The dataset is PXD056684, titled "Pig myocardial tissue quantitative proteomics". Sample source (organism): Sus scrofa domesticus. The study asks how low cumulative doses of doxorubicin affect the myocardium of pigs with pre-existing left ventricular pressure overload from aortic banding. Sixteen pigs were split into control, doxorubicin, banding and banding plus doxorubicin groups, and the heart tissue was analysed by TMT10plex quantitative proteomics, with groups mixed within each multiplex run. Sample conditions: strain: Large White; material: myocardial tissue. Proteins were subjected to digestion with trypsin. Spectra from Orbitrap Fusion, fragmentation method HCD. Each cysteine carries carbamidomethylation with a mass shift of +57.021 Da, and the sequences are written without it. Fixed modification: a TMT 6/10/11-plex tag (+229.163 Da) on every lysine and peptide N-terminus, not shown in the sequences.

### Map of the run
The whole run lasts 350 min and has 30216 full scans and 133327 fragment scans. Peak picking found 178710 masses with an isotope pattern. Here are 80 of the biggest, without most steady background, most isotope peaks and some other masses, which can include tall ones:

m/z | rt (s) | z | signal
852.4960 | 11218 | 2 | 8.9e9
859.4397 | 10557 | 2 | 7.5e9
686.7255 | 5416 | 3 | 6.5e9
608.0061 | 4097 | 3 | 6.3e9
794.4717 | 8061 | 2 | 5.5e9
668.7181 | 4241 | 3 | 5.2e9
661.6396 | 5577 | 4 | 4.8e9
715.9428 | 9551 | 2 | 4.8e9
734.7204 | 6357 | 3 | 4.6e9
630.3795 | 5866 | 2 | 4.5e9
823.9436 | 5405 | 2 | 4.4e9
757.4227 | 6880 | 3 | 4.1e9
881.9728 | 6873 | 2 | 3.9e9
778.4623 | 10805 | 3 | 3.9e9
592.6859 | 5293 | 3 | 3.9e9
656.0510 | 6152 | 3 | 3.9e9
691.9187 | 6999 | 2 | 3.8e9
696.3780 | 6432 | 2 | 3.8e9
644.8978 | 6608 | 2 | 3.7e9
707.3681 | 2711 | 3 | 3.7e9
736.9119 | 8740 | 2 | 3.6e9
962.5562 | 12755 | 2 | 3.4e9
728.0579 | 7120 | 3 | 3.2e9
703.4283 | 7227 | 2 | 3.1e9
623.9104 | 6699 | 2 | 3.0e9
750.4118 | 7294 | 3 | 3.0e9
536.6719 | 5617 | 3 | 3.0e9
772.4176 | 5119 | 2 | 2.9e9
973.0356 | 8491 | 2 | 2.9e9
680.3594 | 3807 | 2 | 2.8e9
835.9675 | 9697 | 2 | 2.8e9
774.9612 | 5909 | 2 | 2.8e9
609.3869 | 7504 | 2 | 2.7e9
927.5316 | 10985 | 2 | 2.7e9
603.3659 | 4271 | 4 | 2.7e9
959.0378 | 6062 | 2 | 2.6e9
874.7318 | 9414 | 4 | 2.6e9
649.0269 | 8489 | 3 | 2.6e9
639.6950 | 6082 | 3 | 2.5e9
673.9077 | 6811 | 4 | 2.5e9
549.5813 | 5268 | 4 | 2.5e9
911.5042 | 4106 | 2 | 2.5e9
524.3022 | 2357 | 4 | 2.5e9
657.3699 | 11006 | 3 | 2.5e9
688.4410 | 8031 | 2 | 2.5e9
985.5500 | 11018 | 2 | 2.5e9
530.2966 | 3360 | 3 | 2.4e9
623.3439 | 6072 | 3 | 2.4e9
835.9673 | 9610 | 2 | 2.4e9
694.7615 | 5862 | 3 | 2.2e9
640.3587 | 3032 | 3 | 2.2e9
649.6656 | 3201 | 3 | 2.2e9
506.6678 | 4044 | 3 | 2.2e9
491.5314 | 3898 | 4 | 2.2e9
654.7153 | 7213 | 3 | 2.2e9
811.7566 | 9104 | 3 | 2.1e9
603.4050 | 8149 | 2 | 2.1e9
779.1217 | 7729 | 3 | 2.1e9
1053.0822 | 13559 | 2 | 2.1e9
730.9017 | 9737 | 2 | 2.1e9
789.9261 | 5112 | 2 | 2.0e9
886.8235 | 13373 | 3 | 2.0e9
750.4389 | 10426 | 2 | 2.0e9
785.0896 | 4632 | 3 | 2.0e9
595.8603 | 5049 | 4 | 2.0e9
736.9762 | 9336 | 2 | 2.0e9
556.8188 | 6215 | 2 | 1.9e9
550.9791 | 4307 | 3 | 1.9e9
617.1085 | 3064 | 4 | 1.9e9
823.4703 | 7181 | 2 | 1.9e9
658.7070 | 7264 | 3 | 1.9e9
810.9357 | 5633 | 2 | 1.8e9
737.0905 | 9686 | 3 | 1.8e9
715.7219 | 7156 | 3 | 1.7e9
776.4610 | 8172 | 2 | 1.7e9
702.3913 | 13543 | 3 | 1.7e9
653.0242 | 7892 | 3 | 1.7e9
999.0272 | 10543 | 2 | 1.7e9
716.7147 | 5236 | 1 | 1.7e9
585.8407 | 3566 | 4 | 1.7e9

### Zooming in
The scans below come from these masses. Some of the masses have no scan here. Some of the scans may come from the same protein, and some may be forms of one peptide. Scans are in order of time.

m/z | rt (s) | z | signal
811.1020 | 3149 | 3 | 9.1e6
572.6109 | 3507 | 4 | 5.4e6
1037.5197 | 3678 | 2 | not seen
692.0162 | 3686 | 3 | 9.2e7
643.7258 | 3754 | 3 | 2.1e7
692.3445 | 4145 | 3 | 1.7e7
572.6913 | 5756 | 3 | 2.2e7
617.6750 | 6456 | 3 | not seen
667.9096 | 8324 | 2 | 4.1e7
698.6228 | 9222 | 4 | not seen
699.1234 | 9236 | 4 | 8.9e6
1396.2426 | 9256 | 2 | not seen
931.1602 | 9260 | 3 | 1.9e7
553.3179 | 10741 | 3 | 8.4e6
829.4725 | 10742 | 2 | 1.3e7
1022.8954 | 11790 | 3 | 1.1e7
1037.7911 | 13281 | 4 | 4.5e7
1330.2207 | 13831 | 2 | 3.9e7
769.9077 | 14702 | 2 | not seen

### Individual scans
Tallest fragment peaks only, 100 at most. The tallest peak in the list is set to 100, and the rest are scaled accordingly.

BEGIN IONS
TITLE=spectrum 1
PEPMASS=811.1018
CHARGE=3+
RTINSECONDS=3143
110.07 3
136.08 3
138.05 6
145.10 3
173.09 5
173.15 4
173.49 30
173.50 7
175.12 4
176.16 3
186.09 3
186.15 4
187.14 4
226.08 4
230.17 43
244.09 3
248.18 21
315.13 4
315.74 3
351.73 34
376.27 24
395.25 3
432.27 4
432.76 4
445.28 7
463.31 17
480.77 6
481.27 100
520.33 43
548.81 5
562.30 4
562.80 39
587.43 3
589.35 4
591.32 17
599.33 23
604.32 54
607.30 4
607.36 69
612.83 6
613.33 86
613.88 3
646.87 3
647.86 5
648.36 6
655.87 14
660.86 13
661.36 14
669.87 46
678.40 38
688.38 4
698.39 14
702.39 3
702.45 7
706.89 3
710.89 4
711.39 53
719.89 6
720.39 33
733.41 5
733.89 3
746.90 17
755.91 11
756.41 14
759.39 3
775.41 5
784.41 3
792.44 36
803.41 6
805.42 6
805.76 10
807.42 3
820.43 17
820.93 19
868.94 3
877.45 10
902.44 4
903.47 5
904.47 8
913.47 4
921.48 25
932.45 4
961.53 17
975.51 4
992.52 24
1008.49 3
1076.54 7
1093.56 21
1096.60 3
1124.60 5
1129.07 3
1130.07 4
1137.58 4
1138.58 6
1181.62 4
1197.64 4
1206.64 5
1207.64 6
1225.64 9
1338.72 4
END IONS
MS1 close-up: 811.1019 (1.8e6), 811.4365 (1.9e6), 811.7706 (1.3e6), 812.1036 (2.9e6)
Annotated peaks:
m/z 376.27: y1
m/z 463.31: y2
m/z 520.33: y3
m/z 607.36: y4
m/z 678.40: y5
m/z 792.44: y6
m/z 921.48: y7
m/z 992.52: y8
m/z 1093.56: y9
m/z 1206.64: y10
m/z 587.43: b1
m/z 702.45: b2
m/z 351.73: b2++
m/z 395.25: b3++
m/z 961.53: b5
m/z 481.27: b5++
m/z 1124.60: b6
m/z 562.80: b6++
m/z 1225.64: b7
m/z 613.33: b7++
m/z 1338.72: b8
m/z 669.87: b8++
m/z 720.39: b9++
m/z 755.91: b10++
m/z 820.43: b11++
m/z 877.45: b12++
m/z 589.35: y4-H2O
m/z 661.36: y5-NH3
m/z 775.41: y6-NH3
m/z 903.47: y7-H2O
m/z 1076.54: y9-NH3
m/z 1207.64: b7-H2O
m/z 604.32: b7-H2O++
m/z 660.86: b8-H2O++
m/z 711.39: b9-H2O++
m/z 746.90: b10-H2O++
m/z 868.94: b12-NH3++
m/z 1096.60: a6
m/z 1197.64: a7
m/z 805.42: precursor-NH3+++
m/z 145.10: internal-TA-CO
m/z 173.09: internal-TA
m/z 186.09: internal-NA
m/z 226.08: internal-EN-H2O
m/z 244.09: internal-EN
m/z 315.13: internal-AEN
m/z 136.08: imm Y
m/z 230.17: tag ion
m/z 756.41: b10++ iso1
m/z 805.76: precursor-NH3+++ iso1
m/z 820.93: b11++ iso1
ID: KDSGDYTITAENASGSK
Reliability: 99%

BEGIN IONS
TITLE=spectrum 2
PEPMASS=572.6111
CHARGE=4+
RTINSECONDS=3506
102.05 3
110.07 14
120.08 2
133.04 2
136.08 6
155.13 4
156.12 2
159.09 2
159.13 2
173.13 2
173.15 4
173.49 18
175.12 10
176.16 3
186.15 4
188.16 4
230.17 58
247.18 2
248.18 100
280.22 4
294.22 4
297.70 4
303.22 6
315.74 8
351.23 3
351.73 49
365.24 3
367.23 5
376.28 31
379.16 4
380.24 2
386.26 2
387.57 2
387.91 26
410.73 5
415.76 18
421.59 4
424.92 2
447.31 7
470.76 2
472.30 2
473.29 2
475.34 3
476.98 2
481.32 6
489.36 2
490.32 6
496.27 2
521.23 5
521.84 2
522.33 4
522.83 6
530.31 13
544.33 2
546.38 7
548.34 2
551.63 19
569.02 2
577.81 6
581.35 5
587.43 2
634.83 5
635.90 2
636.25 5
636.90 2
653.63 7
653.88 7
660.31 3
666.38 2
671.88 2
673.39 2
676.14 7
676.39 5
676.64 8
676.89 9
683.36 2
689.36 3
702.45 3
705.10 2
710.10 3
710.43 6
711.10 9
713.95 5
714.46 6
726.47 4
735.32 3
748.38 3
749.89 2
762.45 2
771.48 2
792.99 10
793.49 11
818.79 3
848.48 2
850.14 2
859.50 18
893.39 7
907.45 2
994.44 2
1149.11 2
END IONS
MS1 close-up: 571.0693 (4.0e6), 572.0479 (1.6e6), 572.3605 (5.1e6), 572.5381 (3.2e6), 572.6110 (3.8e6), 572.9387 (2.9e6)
Annotated peaks:
m/z 376.28: y1
m/z 489.36: y2
m/z 546.38: y3
m/z 762.45: y5
m/z 859.50: y6
m/z 713.95: y9++
m/z 792.99: y11++
m/z 587.43: b1
m/z 294.22: b1++
m/z 702.45: b2
m/z 351.73: b2++
m/z 380.24: b3++
m/z 714.46: b7++
m/z 102.05: imm E
m/z 230.17: tag ion
m/z 793.49: y11++ iso1
ID: KDGTPLKPSEGIK with an M+1 precursor
Reliability: 99%

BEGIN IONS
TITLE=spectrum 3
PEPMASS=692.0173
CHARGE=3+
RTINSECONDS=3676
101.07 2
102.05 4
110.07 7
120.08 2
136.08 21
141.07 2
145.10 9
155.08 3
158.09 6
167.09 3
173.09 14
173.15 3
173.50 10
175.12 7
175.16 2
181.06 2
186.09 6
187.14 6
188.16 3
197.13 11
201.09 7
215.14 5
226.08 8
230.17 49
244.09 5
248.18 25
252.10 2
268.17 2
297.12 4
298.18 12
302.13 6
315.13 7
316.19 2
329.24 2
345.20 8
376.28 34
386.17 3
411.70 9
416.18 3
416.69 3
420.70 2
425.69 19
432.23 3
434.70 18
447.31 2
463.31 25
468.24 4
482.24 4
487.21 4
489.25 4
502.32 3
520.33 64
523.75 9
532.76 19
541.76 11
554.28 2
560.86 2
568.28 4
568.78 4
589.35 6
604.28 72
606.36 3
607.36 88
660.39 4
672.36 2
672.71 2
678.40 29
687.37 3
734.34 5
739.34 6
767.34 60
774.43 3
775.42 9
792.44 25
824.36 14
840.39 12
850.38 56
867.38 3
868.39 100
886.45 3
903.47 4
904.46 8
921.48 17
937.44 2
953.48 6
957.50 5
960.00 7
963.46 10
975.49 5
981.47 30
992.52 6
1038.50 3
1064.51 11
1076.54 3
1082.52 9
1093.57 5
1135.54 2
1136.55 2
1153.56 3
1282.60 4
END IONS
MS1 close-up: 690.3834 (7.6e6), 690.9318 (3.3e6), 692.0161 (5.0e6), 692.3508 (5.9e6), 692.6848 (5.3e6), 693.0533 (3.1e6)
Compared with scan 1, the neutral mass is about 357.25 Da lighter. Recurring here: scan 1's y2, y3, y4, y5, y6, y7, y8 and y9. Moved by the same mass: that scan's b2 to 345.20 (b1 here), b5 to 604.28 (b4 here), b6 to 767.34 (b5 here), b7 to 868.39 (b6 here), b8 to 981.47 (b7 here).
Annotated peaks:
m/z 376.28: y1
m/z 463.31: y2
m/z 520.33: y3
m/z 607.36: y4
m/z 678.40: y5
m/z 792.44: y6
m/z 921.48: y7
m/z 992.52: y8
m/z 1093.57: y9
m/z 345.20: b1
m/z 432.23: b2
m/z 489.25: b3
m/z 604.28: b4
m/z 767.34: b5
m/z 868.39: b6
m/z 981.47: b7
m/z 1082.52: b8
m/z 1153.56: b9
m/z 1282.60: b10
m/z 502.32: y3-H2O
m/z 589.35: y4-H2O
m/z 660.39: y5-H2O
m/z 774.43: y6-H2O
m/z 775.42: y6-NH3
m/z 903.47: y7-H2O
m/z 904.46: y7-NH3
m/z 975.49: y8-NH3
m/z 1076.54: y9-NH3
m/z 850.38: b6-H2O
m/z 963.46: b7-H2O
m/z 1064.51: b8-H2O
m/z 1135.54: b9-H2O
m/z 739.34: a5
m/z 840.39: a6
m/z 953.48: a7
m/z 145.10: internal-TA-CO
m/z 155.08: internal-TA-H2O
m/z 158.09: internal-NA-CO
m/z 173.09: internal-TA
m/z 186.09: internal-NA
m/z 187.14: internal-TI-CO
m/z 197.13: internal-TI-H2O
m/z 201.09: internal-AE
m/z 215.14: internal-TI
m/z 226.08: internal-EN-H2O
m/z 244.09: internal-EN
m/z 297.12: internal-AEN-H2O
m/z 298.18: internal-TIT-H2O
m/z 302.13: internal-TAE
m/z 315.13: internal-AEN
m/z 316.19: internal-TIT
m/z 386.17: internal-AENA
m/z 416.18: internal-TAEN
m/z 102.05: imm E
m/z 136.08: imm Y
m/z 230.17: tag ion
m/z 1136.55: b9-H2O iso1
ID: DSGDYTITAENASGSK
Reliability: 99%

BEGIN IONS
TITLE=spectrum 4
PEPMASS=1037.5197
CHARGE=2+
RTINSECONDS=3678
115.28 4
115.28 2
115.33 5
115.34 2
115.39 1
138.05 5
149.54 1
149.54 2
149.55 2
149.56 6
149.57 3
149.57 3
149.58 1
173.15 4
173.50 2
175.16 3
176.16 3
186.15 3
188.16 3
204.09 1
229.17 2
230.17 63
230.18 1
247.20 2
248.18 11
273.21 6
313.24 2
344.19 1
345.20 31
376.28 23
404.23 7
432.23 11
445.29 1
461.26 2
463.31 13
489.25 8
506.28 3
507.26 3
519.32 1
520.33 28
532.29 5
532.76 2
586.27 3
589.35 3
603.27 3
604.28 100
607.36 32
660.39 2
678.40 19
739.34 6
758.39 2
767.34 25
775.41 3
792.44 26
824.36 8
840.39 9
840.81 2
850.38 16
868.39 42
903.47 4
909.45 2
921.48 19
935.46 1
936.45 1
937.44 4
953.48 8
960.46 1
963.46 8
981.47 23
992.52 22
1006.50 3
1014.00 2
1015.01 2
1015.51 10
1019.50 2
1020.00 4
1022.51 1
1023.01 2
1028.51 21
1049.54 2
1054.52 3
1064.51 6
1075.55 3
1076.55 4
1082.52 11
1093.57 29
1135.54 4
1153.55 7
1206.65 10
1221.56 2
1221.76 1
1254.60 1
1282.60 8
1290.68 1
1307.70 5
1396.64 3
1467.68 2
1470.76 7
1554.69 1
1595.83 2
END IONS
Same neutral mass as scan 3, at another charge and at about the same time. Shared peaks include scan 3's y2, y3, y4, y5, y6, y7, y8 and y9.
Annotated peaks:
m/z 376.28: y1
m/z 463.31: y2
m/z 520.33: y3
m/z 607.36: y4
m/z 678.40: y5
m/z 792.44: y6
m/z 921.48: y7
m/z 992.52: y8
m/z 1093.57: y9
m/z 1206.65: y10
m/z 1307.70: y11
m/z 1470.76: y12
m/z 345.20: b1
m/z 432.23: b2
m/z 489.25: b3
m/z 604.28: b4
m/z 767.34: b5
m/z 868.39: b6
m/z 981.47: b7
m/z 1082.52: b8
m/z 1153.55: b9
m/z 1282.60: b10
m/z 1396.64: b11
m/z 1467.68: b12
m/z 445.29: y2-H2O
m/z 589.35: y4-H2O
m/z 660.39: y5-H2O
m/z 775.41: y6-NH3
m/z 903.47: y7-H2O
m/z 1075.55: y9-H2O
m/z 1076.55: y9-NH3
m/z 586.27: b4-H2O
m/z 850.38: b6-H2O
m/z 963.46: b7-H2O
m/z 1064.51: b8-H2O
m/z 1135.54: b9-H2O
m/z 404.23: a2
m/z 461.26: a3
m/z 739.34: a5
m/z 840.39: a6
m/z 953.48: a7
m/z 1054.52: a8
m/z 1254.60: a10
m/z 1028.51: precursor-H2O++
m/z 230.17: tag ion
ID: DSGDYTITAENASGSK
Reliability: 99%

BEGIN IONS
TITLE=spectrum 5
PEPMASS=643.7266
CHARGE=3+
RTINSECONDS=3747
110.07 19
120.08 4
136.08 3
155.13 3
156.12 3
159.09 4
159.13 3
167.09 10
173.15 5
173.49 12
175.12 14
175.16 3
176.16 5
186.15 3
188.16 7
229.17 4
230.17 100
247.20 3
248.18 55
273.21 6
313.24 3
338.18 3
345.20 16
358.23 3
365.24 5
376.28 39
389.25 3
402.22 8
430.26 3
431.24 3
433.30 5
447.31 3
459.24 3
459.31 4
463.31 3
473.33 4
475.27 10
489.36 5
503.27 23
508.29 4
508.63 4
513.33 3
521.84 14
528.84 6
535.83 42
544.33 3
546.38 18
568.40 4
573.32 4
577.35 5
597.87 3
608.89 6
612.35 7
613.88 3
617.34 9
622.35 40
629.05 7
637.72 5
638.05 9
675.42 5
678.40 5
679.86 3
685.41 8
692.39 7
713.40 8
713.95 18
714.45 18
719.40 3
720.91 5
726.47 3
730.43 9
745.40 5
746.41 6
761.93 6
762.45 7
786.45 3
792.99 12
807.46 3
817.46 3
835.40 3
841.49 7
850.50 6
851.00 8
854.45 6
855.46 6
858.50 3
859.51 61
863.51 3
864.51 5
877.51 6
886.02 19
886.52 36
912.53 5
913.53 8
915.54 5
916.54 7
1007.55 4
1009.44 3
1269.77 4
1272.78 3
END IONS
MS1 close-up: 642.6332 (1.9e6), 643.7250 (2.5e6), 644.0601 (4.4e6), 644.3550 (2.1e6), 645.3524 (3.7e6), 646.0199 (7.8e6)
Annotated peaks:
m/z 376.28: y1
m/z 489.36: y2
m/z 546.38: y3
m/z 675.42: y4
m/z 762.45: y5
m/z 859.51: y6
m/z 430.26: y6++
m/z 608.89: y7++
m/z 713.95: y9++
m/z 792.99: y11++
m/z 345.20: b1
m/z 402.22: b2
m/z 503.27: b3
m/z 713.40: b5
m/z 535.83: b6++
m/z 692.39: b9++
m/z 720.91: b10++
m/z 841.49: y6-H2O
m/z 475.27: a3
m/z 685.41: a5
m/z 637.72: precursor-H2O+++
m/z 638.05: precursor-NH3+++
m/z 568.40: internal-PLK
m/z 230.17: tag ion
m/z 714.45: y9++ iso1
ID: DGTPLKPSEGIK
Reliability: 99%

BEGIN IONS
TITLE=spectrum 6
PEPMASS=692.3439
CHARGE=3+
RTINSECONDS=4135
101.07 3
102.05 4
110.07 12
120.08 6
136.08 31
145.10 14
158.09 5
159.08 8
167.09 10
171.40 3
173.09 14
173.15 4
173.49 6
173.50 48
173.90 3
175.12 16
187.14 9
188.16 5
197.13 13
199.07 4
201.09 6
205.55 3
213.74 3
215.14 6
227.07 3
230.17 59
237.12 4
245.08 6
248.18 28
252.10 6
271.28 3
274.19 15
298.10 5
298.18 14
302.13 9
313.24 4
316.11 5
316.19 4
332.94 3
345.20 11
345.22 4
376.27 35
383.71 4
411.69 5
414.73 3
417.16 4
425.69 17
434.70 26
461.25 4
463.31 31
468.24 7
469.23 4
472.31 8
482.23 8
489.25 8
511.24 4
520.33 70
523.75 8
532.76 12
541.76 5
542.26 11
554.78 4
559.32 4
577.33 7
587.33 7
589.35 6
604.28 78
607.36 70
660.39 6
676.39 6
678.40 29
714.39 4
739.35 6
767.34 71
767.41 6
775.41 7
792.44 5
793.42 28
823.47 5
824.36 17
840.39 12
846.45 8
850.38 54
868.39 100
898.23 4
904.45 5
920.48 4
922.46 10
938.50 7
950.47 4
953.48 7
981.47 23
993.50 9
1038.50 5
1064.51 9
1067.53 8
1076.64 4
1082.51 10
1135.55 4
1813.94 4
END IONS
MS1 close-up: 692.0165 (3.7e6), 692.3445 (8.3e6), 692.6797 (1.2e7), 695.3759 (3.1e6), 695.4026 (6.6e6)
Relative to scan 3, the neutral mass is about 0.98 Da heavier. Recurring here: scan 3's b6, b7, b8, y1, y2, y3, y4 and y5. Moved by the same mass: scan 3's y6 to 793.42, y7 to 922.46, y8 to 993.50.
Annotated peaks:
m/z 376.27: y1
m/z 463.31: y2
m/z 520.33: y3
m/z 607.36: y4
m/z 678.40: y5
m/z 793.42: y6
m/z 922.46: y7
m/z 993.50: y8
m/z 345.20: b1
m/z 489.25: b3
m/z 604.28: b4
m/z 767.34: b5
m/z 868.39: b6
m/z 981.47: b7
m/z 1082.51: b8
m/z 589.35: y4-H2O
m/z 660.39: y5-H2O
m/z 775.41: y6-H2O
m/z 904.45: y7-H2O
m/z 850.38: b6-H2O
m/z 1064.51: b8-H2O
m/z 1135.55: b9-H2O
m/z 461.25: a3
m/z 739.35: a5
m/z 840.39: a6
m/z 953.48: a7
m/z 145.10: internal-TA-CO
m/z 159.08: internal-AS
m/z 173.09: internal-TA
m/z 187.14: internal-TI-CO
m/z 197.13: internal-TI-H2O
m/z 201.09: internal-AE
m/z 215.14: internal-TI
m/z 227.07: internal-EN[Deamidated]-H2O
m/z 245.08: internal-EN[Deamidated]
m/z 298.10: internal-AEN[Deamidated]-H2O
m/z 298.18: internal-TIT-H2O
m/z 302.13: internal-TAE
m/z 316.11: internal-AEN[Deamidated]
m/z 316.19: internal-TIT
m/z 417.16: internal-TAEN[Deamidated]
m/z 102.05: imm E
m/z 136.08: imm Y
m/z 230.17: tag ion
ID: DSGDYTITAEN[Deamidated]ASGSK
Reliability: 98%

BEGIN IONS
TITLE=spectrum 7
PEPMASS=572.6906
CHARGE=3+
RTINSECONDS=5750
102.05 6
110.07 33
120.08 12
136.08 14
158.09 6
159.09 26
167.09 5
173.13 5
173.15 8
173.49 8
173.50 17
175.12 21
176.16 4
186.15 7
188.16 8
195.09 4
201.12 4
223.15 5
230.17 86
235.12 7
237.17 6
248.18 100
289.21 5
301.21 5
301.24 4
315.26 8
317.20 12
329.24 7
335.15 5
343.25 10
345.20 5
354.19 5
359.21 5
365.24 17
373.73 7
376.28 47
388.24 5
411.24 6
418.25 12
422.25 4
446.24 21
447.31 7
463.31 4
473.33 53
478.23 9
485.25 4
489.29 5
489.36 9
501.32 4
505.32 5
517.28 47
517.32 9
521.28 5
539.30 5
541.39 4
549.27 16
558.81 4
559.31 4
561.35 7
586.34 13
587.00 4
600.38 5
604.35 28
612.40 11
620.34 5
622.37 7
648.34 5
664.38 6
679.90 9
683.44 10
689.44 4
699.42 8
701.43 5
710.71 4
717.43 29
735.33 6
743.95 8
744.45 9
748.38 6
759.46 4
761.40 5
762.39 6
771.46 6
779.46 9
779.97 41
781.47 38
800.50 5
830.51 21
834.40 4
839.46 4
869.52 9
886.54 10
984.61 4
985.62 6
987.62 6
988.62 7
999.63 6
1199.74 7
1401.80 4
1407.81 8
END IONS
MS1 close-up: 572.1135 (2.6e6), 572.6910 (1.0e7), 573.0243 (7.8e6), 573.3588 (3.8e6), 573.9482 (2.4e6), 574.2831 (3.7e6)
Annotated peaks:
m/z 376.28: y1
m/z 473.33: y2
m/z 237.17: y2++
m/z 886.54: y5
m/z 999.63: y6
m/z 1199.74: y8
m/z 600.38: y8++
m/z 317.20: b1
m/z 418.25: b2
m/z 517.32: b3
m/z 604.35: b4
m/z 717.43: b5
m/z 830.51: b6
m/z 622.37: b9++
m/z 612.40: y3-NH3
m/z 683.44: y4-NH3
m/z 869.52: y5-NH3
m/z 586.34: b4-H2O
m/z 699.42: b5-H2O
m/z 289.21: a1
m/z 689.44: a5
m/z 159.09: imm W
m/z 230.17: tag ion
ID: STVSLIWARPK
Reliability: 99%

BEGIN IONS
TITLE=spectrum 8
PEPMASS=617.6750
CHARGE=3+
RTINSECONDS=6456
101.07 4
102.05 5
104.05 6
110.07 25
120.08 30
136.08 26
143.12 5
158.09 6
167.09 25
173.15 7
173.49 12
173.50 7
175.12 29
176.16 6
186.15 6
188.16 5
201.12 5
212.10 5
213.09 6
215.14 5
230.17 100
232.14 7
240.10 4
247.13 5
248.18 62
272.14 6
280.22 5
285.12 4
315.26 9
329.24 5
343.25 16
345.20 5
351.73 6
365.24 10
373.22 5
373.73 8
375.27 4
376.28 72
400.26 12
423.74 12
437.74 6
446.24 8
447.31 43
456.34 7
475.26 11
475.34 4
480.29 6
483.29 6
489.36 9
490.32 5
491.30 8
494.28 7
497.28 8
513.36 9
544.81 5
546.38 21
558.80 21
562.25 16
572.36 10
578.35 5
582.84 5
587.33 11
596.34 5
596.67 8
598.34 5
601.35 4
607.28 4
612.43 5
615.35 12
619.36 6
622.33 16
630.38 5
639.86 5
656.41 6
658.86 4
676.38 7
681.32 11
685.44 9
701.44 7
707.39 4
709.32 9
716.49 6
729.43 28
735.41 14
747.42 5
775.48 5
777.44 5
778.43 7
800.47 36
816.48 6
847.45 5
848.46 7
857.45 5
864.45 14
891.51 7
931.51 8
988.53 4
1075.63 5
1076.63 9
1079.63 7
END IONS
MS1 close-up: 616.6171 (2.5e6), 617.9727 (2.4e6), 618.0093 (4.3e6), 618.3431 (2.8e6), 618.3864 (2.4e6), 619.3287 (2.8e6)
Annotated peaks:
m/z 175.12: y1
m/z 475.26: y4
m/z 622.33: y5
m/z 735.41: y6
m/z 864.45: y7
m/z 437.74: b5++
m/z 494.28: b6++
m/z 558.80: b7++
m/z 615.35: b8++
m/z 158.09: y1-NH3
m/z 272.14: y2-NH3
m/z 483.29: b2-NH3
m/z 857.45: b5-NH3
m/z 102.05: imm E
m/z 120.08: imm F
m/z 230.17: tag ion
ID: RNLCTLELFSVNR
Reliability: 99%
Apparently also in the isolation window: SEIGIAMGSGTAVAK (3+), giving y1 376.28, b2 446.24, y2 447.31, y3 546.38, b5 729.43, y6 775.48, b6 800.47, b7 931.51, b8 988.53

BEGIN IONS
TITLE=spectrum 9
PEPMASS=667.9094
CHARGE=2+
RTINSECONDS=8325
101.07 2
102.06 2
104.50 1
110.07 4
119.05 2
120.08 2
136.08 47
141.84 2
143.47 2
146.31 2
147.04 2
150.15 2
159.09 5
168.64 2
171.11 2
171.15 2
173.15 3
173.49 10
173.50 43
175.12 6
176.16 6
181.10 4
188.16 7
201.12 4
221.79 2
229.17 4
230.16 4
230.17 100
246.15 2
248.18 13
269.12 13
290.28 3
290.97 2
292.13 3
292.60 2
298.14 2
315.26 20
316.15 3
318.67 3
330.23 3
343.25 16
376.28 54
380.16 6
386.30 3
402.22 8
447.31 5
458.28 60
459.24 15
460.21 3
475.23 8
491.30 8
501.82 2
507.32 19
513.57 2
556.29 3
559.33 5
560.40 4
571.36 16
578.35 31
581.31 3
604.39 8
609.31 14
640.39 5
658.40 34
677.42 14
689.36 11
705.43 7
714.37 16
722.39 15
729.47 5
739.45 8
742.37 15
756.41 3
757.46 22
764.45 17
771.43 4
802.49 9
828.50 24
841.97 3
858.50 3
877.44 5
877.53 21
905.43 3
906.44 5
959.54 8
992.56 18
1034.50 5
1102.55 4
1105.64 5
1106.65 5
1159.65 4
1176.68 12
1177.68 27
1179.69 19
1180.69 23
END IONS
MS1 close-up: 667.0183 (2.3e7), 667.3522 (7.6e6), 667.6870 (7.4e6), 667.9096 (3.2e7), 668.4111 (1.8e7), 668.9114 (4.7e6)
Annotated peaks:
m/z 376.28: y1
m/z 507.32: y2
m/z 578.35: y3
m/z 677.42: y4
m/z 764.45: y5
m/z 877.53: y6
m/z 992.56: y7
m/z 343.25: b1
m/z 458.28: b2
m/z 571.36: b3
m/z 658.40: b4
m/z 757.46: b5
m/z 828.50: b6
m/z 959.54: b7
m/z 640.39: b4-H2O
m/z 739.45: b5-H2O
m/z 315.26: a1
m/z 729.47: a5
m/z 298.14: internal-DLS-H2O
m/z 316.15: internal-DLS
m/z 230.17: tag ion
ID: IDLSVAMK
Reliability: 99%
Apparently also in the isolation window: GDGPWYQYPTIDK (3+), giving b2 402.22, b3 459.24, y2 491.30, b4 556.29, y3 604.39, y4 705.43, b5 742.37, y5 802.49, b6 905.43

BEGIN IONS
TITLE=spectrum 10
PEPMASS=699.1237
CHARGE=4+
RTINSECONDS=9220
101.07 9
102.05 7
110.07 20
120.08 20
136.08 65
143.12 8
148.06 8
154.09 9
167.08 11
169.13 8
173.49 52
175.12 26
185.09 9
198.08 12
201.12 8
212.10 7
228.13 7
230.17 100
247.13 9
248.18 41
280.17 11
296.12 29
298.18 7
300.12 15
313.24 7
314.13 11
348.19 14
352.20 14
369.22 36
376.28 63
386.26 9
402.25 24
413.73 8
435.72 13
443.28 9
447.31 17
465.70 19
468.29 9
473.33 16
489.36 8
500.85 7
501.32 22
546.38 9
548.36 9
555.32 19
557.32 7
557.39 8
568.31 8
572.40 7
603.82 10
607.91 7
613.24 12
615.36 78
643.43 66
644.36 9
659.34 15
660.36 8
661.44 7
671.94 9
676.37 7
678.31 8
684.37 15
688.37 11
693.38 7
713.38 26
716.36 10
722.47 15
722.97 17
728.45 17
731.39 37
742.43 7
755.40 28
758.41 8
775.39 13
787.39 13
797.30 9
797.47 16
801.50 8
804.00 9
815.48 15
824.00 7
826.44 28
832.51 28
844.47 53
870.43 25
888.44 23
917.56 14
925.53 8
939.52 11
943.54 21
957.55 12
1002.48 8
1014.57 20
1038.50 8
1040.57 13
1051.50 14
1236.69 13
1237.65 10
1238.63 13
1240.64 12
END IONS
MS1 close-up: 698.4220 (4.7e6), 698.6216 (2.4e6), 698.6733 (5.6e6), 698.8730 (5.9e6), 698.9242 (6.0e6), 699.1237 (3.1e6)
Annotated peaks:
m/z 175.12: y1
m/z 369.22: y3
m/z 468.29: y4
m/z 555.32: y5
m/z 684.37: y6
m/z 755.40: y7
m/z 826.44: y8
m/z 939.52: y9
m/z 1040.57: y10
m/z 1236.69: y12
m/z 676.37: y13++
m/z 402.25: b2
m/z 501.32: b3
m/z 615.36: b4
m/z 728.45: b5
m/z 815.48: b6
m/z 943.54: b7
m/z 352.20: y3-NH3
m/z 797.47: b6-H2O
m/z 925.53: b7-H2O
m/z 473.33: a3
m/z 280.17: internal-PVT-H2O
m/z 296.12: internal-PSE-H2O
m/z 298.18: internal-PVT
m/z 300.12: internal-PSD
m/z 314.13: internal-PSE
m/z 613.24: internal-PSEPSD
m/z 101.07: imm Q
m/z 102.05: imm E
m/z 230.17: tag ion
ID: TAVNISQPSEPSDPVTIAAESVPPR with an M+2 precursor
Reliability: 99%

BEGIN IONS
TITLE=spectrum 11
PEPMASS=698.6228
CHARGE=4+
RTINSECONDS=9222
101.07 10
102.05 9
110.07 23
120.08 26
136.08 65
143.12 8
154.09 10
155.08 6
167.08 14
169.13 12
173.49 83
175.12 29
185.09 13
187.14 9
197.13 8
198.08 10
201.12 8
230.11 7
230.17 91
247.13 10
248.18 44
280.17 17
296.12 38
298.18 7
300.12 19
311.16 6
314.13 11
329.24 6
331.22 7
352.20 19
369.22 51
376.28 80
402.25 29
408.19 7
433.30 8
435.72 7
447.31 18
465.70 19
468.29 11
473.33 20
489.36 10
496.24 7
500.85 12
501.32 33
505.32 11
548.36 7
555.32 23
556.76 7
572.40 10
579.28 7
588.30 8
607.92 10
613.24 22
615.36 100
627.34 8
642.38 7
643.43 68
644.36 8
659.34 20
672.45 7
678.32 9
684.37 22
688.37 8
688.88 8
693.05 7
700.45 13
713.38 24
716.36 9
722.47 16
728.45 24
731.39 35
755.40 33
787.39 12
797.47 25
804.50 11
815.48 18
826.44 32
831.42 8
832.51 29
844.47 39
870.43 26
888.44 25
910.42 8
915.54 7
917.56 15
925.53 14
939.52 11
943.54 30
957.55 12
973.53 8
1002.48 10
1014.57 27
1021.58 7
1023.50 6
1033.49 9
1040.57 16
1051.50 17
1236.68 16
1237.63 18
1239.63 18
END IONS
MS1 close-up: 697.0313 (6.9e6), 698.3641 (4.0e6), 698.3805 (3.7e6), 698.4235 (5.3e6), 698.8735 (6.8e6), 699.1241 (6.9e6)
Annotated peaks:
m/z 175.12: y1
m/z 369.22: y3
m/z 468.29: y4
m/z 555.32: y5
m/z 684.37: y6
m/z 755.40: y7
m/z 826.44: y8
m/z 939.52: y9
m/z 1040.57: y10
m/z 331.22: b1
m/z 402.25: b2
m/z 501.32: b3
m/z 615.36: b4
m/z 728.45: b5
m/z 815.48: b6
m/z 943.54: b7
m/z 352.20: y3-NH3
m/z 1023.50: y20-H2O++
m/z 797.47: b6-H2O
m/z 925.53: b7-H2O
m/z 1239.63: b10-NH3
m/z 473.33: a3
m/z 700.45: a5
m/z 915.54: a7
m/z 280.17: internal-PVT-H2O
m/z 296.12: internal-PSE-H2O
m/z 298.18: internal-PVT
m/z 300.12: internal-PSD
m/z 314.13: internal-PSE
m/z 496.24: internal-PSDPV
m/z 613.24: internal-PSEPSD
m/z 101.07: imm Q
m/z 102.05: imm E
m/z 230.17: tag ion
ID: TAVNISQPSEPSDPVTIAAESVPPR
Reliability: 99%

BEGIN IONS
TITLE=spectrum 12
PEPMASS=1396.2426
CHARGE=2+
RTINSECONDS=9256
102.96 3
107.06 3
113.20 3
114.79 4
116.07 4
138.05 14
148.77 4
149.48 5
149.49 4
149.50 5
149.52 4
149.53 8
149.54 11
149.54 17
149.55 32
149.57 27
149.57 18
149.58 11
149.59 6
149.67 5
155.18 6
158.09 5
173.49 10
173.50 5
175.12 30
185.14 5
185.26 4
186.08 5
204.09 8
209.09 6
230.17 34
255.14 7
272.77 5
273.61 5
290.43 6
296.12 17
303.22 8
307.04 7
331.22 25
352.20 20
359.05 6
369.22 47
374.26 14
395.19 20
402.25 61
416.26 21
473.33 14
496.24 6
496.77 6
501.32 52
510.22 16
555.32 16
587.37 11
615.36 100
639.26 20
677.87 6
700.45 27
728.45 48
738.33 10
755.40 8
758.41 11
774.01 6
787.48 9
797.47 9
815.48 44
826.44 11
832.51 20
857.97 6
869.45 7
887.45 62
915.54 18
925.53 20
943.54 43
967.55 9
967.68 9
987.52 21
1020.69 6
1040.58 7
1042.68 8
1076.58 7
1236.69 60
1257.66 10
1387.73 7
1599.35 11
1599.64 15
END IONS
Same neutral mass as scan 11, at another charge. Shared peaks include that scan's b5, b6, b7, y1, y3, y5, y7 and y8.
Annotated peaks:
m/z 175.12: y1
m/z 369.22: y3
m/z 555.32: y5
m/z 755.40: y7
m/z 826.44: y8
m/z 1236.69: y12
m/z 331.22: b1
m/z 402.25: b2
m/z 501.32: b3
m/z 615.36: b4
m/z 728.45: b5
m/z 815.48: b6
m/z 943.54: b7
m/z 158.09: y1-NH3
m/z 255.14: y2-NH3
m/z 352.20: y3-NH3
m/z 797.47: b6-H2O
m/z 925.53: b7-H2O
m/z 303.22: a1
m/z 374.26: a2
m/z 473.33: a3
m/z 587.37: a4
m/z 700.45: a5
m/z 787.48: a6
m/z 915.54: a7
m/z 496.24: internal-PSDPV
m/z 230.17: tag ion
ID: TAVNISQPSEPSDPVTIAAESVPPR
Reliability: 99%

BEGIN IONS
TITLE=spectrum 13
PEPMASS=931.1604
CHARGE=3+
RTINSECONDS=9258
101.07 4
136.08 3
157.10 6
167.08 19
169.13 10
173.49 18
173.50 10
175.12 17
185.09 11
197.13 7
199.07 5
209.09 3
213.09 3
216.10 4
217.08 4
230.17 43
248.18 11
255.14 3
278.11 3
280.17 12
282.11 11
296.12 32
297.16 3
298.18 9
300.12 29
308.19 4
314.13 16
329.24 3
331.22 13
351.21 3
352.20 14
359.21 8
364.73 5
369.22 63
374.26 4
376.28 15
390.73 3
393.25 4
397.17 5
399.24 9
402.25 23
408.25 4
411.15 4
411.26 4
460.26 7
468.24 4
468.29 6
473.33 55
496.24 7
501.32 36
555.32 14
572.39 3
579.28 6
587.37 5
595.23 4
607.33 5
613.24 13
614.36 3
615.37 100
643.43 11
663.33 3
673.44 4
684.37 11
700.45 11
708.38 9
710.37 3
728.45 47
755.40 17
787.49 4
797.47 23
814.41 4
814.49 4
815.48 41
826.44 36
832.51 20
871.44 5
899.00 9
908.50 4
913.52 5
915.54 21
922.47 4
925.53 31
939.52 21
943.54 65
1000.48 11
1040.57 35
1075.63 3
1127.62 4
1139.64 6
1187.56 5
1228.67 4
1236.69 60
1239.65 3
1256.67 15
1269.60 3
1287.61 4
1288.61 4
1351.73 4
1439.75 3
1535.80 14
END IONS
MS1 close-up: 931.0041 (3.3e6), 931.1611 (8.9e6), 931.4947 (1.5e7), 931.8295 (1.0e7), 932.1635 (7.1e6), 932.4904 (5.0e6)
Same neutral mass as scan 11, in a different charge state. Recurring here: that scan's y3, y4, y5, y6, y7, y8, y9 and y10.
Annotated peaks:
m/z 175.12: y1
m/z 369.22: y3
m/z 468.29: y4
m/z 555.32: y5
m/z 684.37: y6
m/z 755.40: y7
m/z 826.44: y8
m/z 939.52: y9
m/z 1040.57: y10
m/z 1139.64: y11
m/z 1236.69: y12
m/z 1351.73: y13
m/z 1535.80: y15
m/z 331.22: b1
m/z 402.25: b2
m/z 501.32: b3
m/z 615.37: b4
m/z 728.45: b5
m/z 815.48: b6
m/z 943.54: b7
m/z 1127.62: b9
m/z 1256.67: b10
m/z 255.14: y2-NH3
m/z 351.21: y3-H2O
m/z 352.20: y3-NH3
m/z 797.47: b6-H2O
m/z 925.53: b7-H2O
m/z 374.26: a2
m/z 473.33: a3
m/z 587.37: a4
m/z 700.45: a5
m/z 787.49: a6
m/z 915.54: a7
m/z 1228.67: a10
m/z 157.10: internal-PS-CO
m/z 167.08: internal-PS-H2O
m/z 169.13: internal-PV-CO
m/z 185.09: internal-PS
m/z 197.13: internal-PV
m/z 199.07: internal-SE-H2O
m/z 213.09: internal-DP
m/z 216.10: internal-SQ
m/z 217.08: internal-SE
m/z 280.17: internal-PVT-H2O
m/z 282.11: internal-PSD-H2O
m/z 296.12: internal-PSE-H2O
m/z 298.18: internal-PVT
m/z 300.12: internal-PSD
m/z 314.13: internal-PSE
m/z 397.17: internal-PSDP
m/z 411.26: internal-PVTI
m/z 496.24: internal-PSDPV
m/z 613.24: internal-PSEPSD
m/z 101.07: imm Q
m/z 230.17: tag ion
ID: TAVNISQPSEPSDPVTIAAESVPPR
Reliability: 99%
Apparently also in the isolation window: ETFTYEWTVPK (2+), giving y1 376.28, b2 460.26, y3 572.39, b3 607.33, y4 673.44, b4 708.38, b5 871.44, b6 1000.48, b8 1287.61

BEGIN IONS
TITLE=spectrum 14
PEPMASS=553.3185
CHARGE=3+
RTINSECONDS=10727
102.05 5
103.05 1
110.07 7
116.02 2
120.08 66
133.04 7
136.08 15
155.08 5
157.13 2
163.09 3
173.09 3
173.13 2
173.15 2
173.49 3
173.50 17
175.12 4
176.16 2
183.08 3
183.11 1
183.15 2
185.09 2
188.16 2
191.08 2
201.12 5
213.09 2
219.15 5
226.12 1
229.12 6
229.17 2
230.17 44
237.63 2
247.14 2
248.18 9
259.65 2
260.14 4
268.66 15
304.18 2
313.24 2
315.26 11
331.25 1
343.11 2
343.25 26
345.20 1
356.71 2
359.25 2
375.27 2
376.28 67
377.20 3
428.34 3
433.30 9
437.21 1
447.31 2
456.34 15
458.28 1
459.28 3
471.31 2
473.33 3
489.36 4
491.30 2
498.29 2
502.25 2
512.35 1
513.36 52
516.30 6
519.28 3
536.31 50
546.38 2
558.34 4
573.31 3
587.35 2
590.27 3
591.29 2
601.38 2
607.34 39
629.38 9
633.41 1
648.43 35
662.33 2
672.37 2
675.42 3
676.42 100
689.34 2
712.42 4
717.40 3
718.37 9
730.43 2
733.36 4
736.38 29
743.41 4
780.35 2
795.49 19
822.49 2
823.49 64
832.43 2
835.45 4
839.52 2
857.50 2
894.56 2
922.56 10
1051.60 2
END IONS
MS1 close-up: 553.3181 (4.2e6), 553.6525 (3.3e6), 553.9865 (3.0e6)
Annotated peaks:
m/z 376.28: y1
m/z 536.31: y2
m/z 268.66: y2++
m/z 607.34: y3
m/z 304.18: y3++
m/z 736.38: y4
m/z 835.45: y5
m/z 343.25: b1
m/z 456.34: b2
m/z 513.36: b3
m/z 676.42: b4
m/z 823.49: b5
m/z 922.56: b6
m/z 1051.60: b7
m/z 359.25: y1-NH3
m/z 519.28: y2-NH3
m/z 260.14: y2-NH3++
m/z 718.37: y4-H2O
m/z 315.26: a1
m/z 428.34: a2
m/z 648.43: a4
m/z 795.49: a5
m/z 894.56: a6
m/z 201.12: internal-VE-CO
m/z 219.15: internal-FV-CO
m/z 229.12: internal-VE
m/z 247.14: internal-FV
m/z 102.05: imm E
m/z 120.08: imm F
m/z 133.04: imm C(cam)
m/z 136.08: imm Y
m/z 230.17: tag ion
ID: IIGYFVEACK
Reliability: 99%

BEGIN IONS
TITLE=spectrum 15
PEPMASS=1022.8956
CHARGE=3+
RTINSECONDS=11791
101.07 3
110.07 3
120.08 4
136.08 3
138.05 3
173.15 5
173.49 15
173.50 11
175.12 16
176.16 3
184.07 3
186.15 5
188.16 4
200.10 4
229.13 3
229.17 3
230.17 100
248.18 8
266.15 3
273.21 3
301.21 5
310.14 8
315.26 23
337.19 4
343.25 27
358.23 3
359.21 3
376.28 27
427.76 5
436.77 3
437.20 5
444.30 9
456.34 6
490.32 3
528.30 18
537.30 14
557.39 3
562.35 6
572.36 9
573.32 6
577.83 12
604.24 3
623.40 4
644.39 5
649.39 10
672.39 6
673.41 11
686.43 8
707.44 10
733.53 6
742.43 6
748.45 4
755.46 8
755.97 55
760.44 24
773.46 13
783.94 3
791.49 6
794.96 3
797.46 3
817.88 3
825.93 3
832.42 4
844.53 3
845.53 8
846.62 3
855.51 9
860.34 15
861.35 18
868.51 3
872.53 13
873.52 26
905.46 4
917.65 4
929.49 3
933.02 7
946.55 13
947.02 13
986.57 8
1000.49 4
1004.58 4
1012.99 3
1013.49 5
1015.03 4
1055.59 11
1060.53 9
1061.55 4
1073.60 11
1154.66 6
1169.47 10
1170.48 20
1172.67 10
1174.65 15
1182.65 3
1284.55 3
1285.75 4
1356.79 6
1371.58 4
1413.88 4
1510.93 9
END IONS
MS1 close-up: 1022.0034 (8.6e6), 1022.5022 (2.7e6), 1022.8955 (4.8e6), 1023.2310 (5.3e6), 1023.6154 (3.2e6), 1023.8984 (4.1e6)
Annotated peaks:
m/z 376.28: y1
m/z 562.35: y2
m/z 649.39: y3
m/z 748.45: y4
m/z 946.55: y6
m/z 1174.65: y8
m/z 794.96: y10++
m/z 868.51: y11++
m/z 301.21: b1
m/z 358.23: b2
m/z 573.32: b4
m/z 672.39: b5
m/z 832.42: b6
m/z 1060.53: b8
m/z 947.02: b14++
m/z 273.21: a1
m/z 644.39: a5
m/z 120.08: imm F
m/z 230.17: tag ion
ID: AGTNVCLDATVFGKPMPTVSWK
Reliability: 90%
Apparently also in the isolation window: LLTESVNSVIAQAPPAAQEALKK (3+), giving b2 456.34, b3 557.39, b4 686.43, y2 733.53, b5 773.46, y3 846.62, b6 872.53, y4 917.65, b7 986.57, b8 1073.60, b9 1172.67, b10 1285.75, b11 1356.79, y9 1413.88, y10 1510.93

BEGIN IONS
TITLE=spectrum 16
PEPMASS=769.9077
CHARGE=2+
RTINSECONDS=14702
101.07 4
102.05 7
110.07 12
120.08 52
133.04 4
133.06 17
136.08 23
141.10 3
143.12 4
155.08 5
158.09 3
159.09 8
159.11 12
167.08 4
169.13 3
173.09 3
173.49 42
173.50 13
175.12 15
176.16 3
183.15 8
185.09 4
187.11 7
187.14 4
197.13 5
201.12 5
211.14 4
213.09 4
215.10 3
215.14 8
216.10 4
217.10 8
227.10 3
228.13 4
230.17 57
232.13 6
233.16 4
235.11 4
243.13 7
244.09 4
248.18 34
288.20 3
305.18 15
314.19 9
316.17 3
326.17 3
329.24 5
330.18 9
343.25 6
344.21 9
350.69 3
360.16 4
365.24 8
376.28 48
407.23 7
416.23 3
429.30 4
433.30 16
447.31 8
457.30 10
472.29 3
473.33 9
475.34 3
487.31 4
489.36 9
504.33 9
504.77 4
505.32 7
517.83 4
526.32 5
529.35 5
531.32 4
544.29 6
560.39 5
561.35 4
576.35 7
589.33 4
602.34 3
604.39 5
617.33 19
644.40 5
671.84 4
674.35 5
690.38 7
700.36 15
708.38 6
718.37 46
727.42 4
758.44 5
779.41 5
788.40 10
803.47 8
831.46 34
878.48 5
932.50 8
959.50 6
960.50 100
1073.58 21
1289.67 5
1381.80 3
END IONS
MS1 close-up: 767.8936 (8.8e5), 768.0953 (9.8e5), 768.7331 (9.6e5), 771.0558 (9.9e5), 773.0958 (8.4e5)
Annotated peaks:
m/z 133.06: y1
m/z 232.13: y2
m/z 344.21: b1
m/z 457.30: b2
m/z 617.33: b3
m/z 718.37: b4
m/z 831.46: b5
m/z 960.50: b6
m/z 1073.58: b7
m/z 215.10: y2-NH3
m/z 700.36: b4-H2O
m/z 1289.67: b9-H2O
m/z 429.30: a2
m/z 589.33: a3
m/z 690.38: a4
m/z 803.47: a5
m/z 932.50: a6
m/z 102.05: imm E
m/z 120.08: imm F
m/z 133.04: imm C(cam)
m/z 230.17: tag ion
ID: NLCTLELFSVN
Reliability: 99%

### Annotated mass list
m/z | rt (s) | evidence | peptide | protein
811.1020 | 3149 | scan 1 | KDSGDYTITAENASGSK | Titin (A0A8D1CN76)
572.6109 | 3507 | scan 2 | KDGTPLKPSEGIK with an M+1 precursor | Titin (A0A8D1CN76)
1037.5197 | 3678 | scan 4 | DSGDYTITAENASGSK | Titin (A0A8D1CN76)
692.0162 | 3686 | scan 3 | DSGDYTITAENASGSK | Titin (A0A8D1CN76)
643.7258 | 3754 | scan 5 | DGTPLKPSEGIK | Titin (A0A8D1CN76)
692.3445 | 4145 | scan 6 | DSGDYTITAEN[Deamidated]ASGSK | Titin (A0A8D1CN76)
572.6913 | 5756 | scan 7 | STVSLIWARPK | Titin (A0A8D1CN76)
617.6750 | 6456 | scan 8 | RNLCTLELFSVNR | Titin (A0A8D1CN76)
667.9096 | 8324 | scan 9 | IDLSVAMK | Titin (A0A8D1CN76)
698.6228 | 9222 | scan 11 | TAVNISQPSEPSDPVTIAAESVPPR | Titin (A0A8D1CN76)
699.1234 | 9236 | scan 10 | TAVNISQPSEPSDPVTIAAESVPPR with an M+2 precursor | Titin (A0A8D1CN76)
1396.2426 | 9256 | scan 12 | TAVNISQPSEPSDPVTIAAESVPPR | Titin (A0A8D1CN76)
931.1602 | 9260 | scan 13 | TAVNISQPSEPSDPVTIAAESVPPR | Titin (A0A8D1CN76)
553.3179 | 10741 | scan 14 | IIGYFVEACK | Titin (A0A8D1CN76)
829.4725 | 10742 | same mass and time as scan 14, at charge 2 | IIGYFVEACK | Titin (A0A8D1CN76)
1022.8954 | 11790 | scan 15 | AGTNVCLDATVFGKPMPTVSWK | Titin (A0A8D1CN76)
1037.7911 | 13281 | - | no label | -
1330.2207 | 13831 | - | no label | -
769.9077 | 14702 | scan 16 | NLCTLELFSVN | Titin (A0A8D1CN76)

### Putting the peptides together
- Scans 1, 2, 3, 4, 5, 6, 7, 8, 9, 10, 11, 12, 13, 14, 15 and 16: 11 peptides of Titin (A0A8D1CN76). These scans cover residues 12801-12811, 12818-12827, 12867-12899, 12906-12940 and 12945-12974 of its 27023 residues.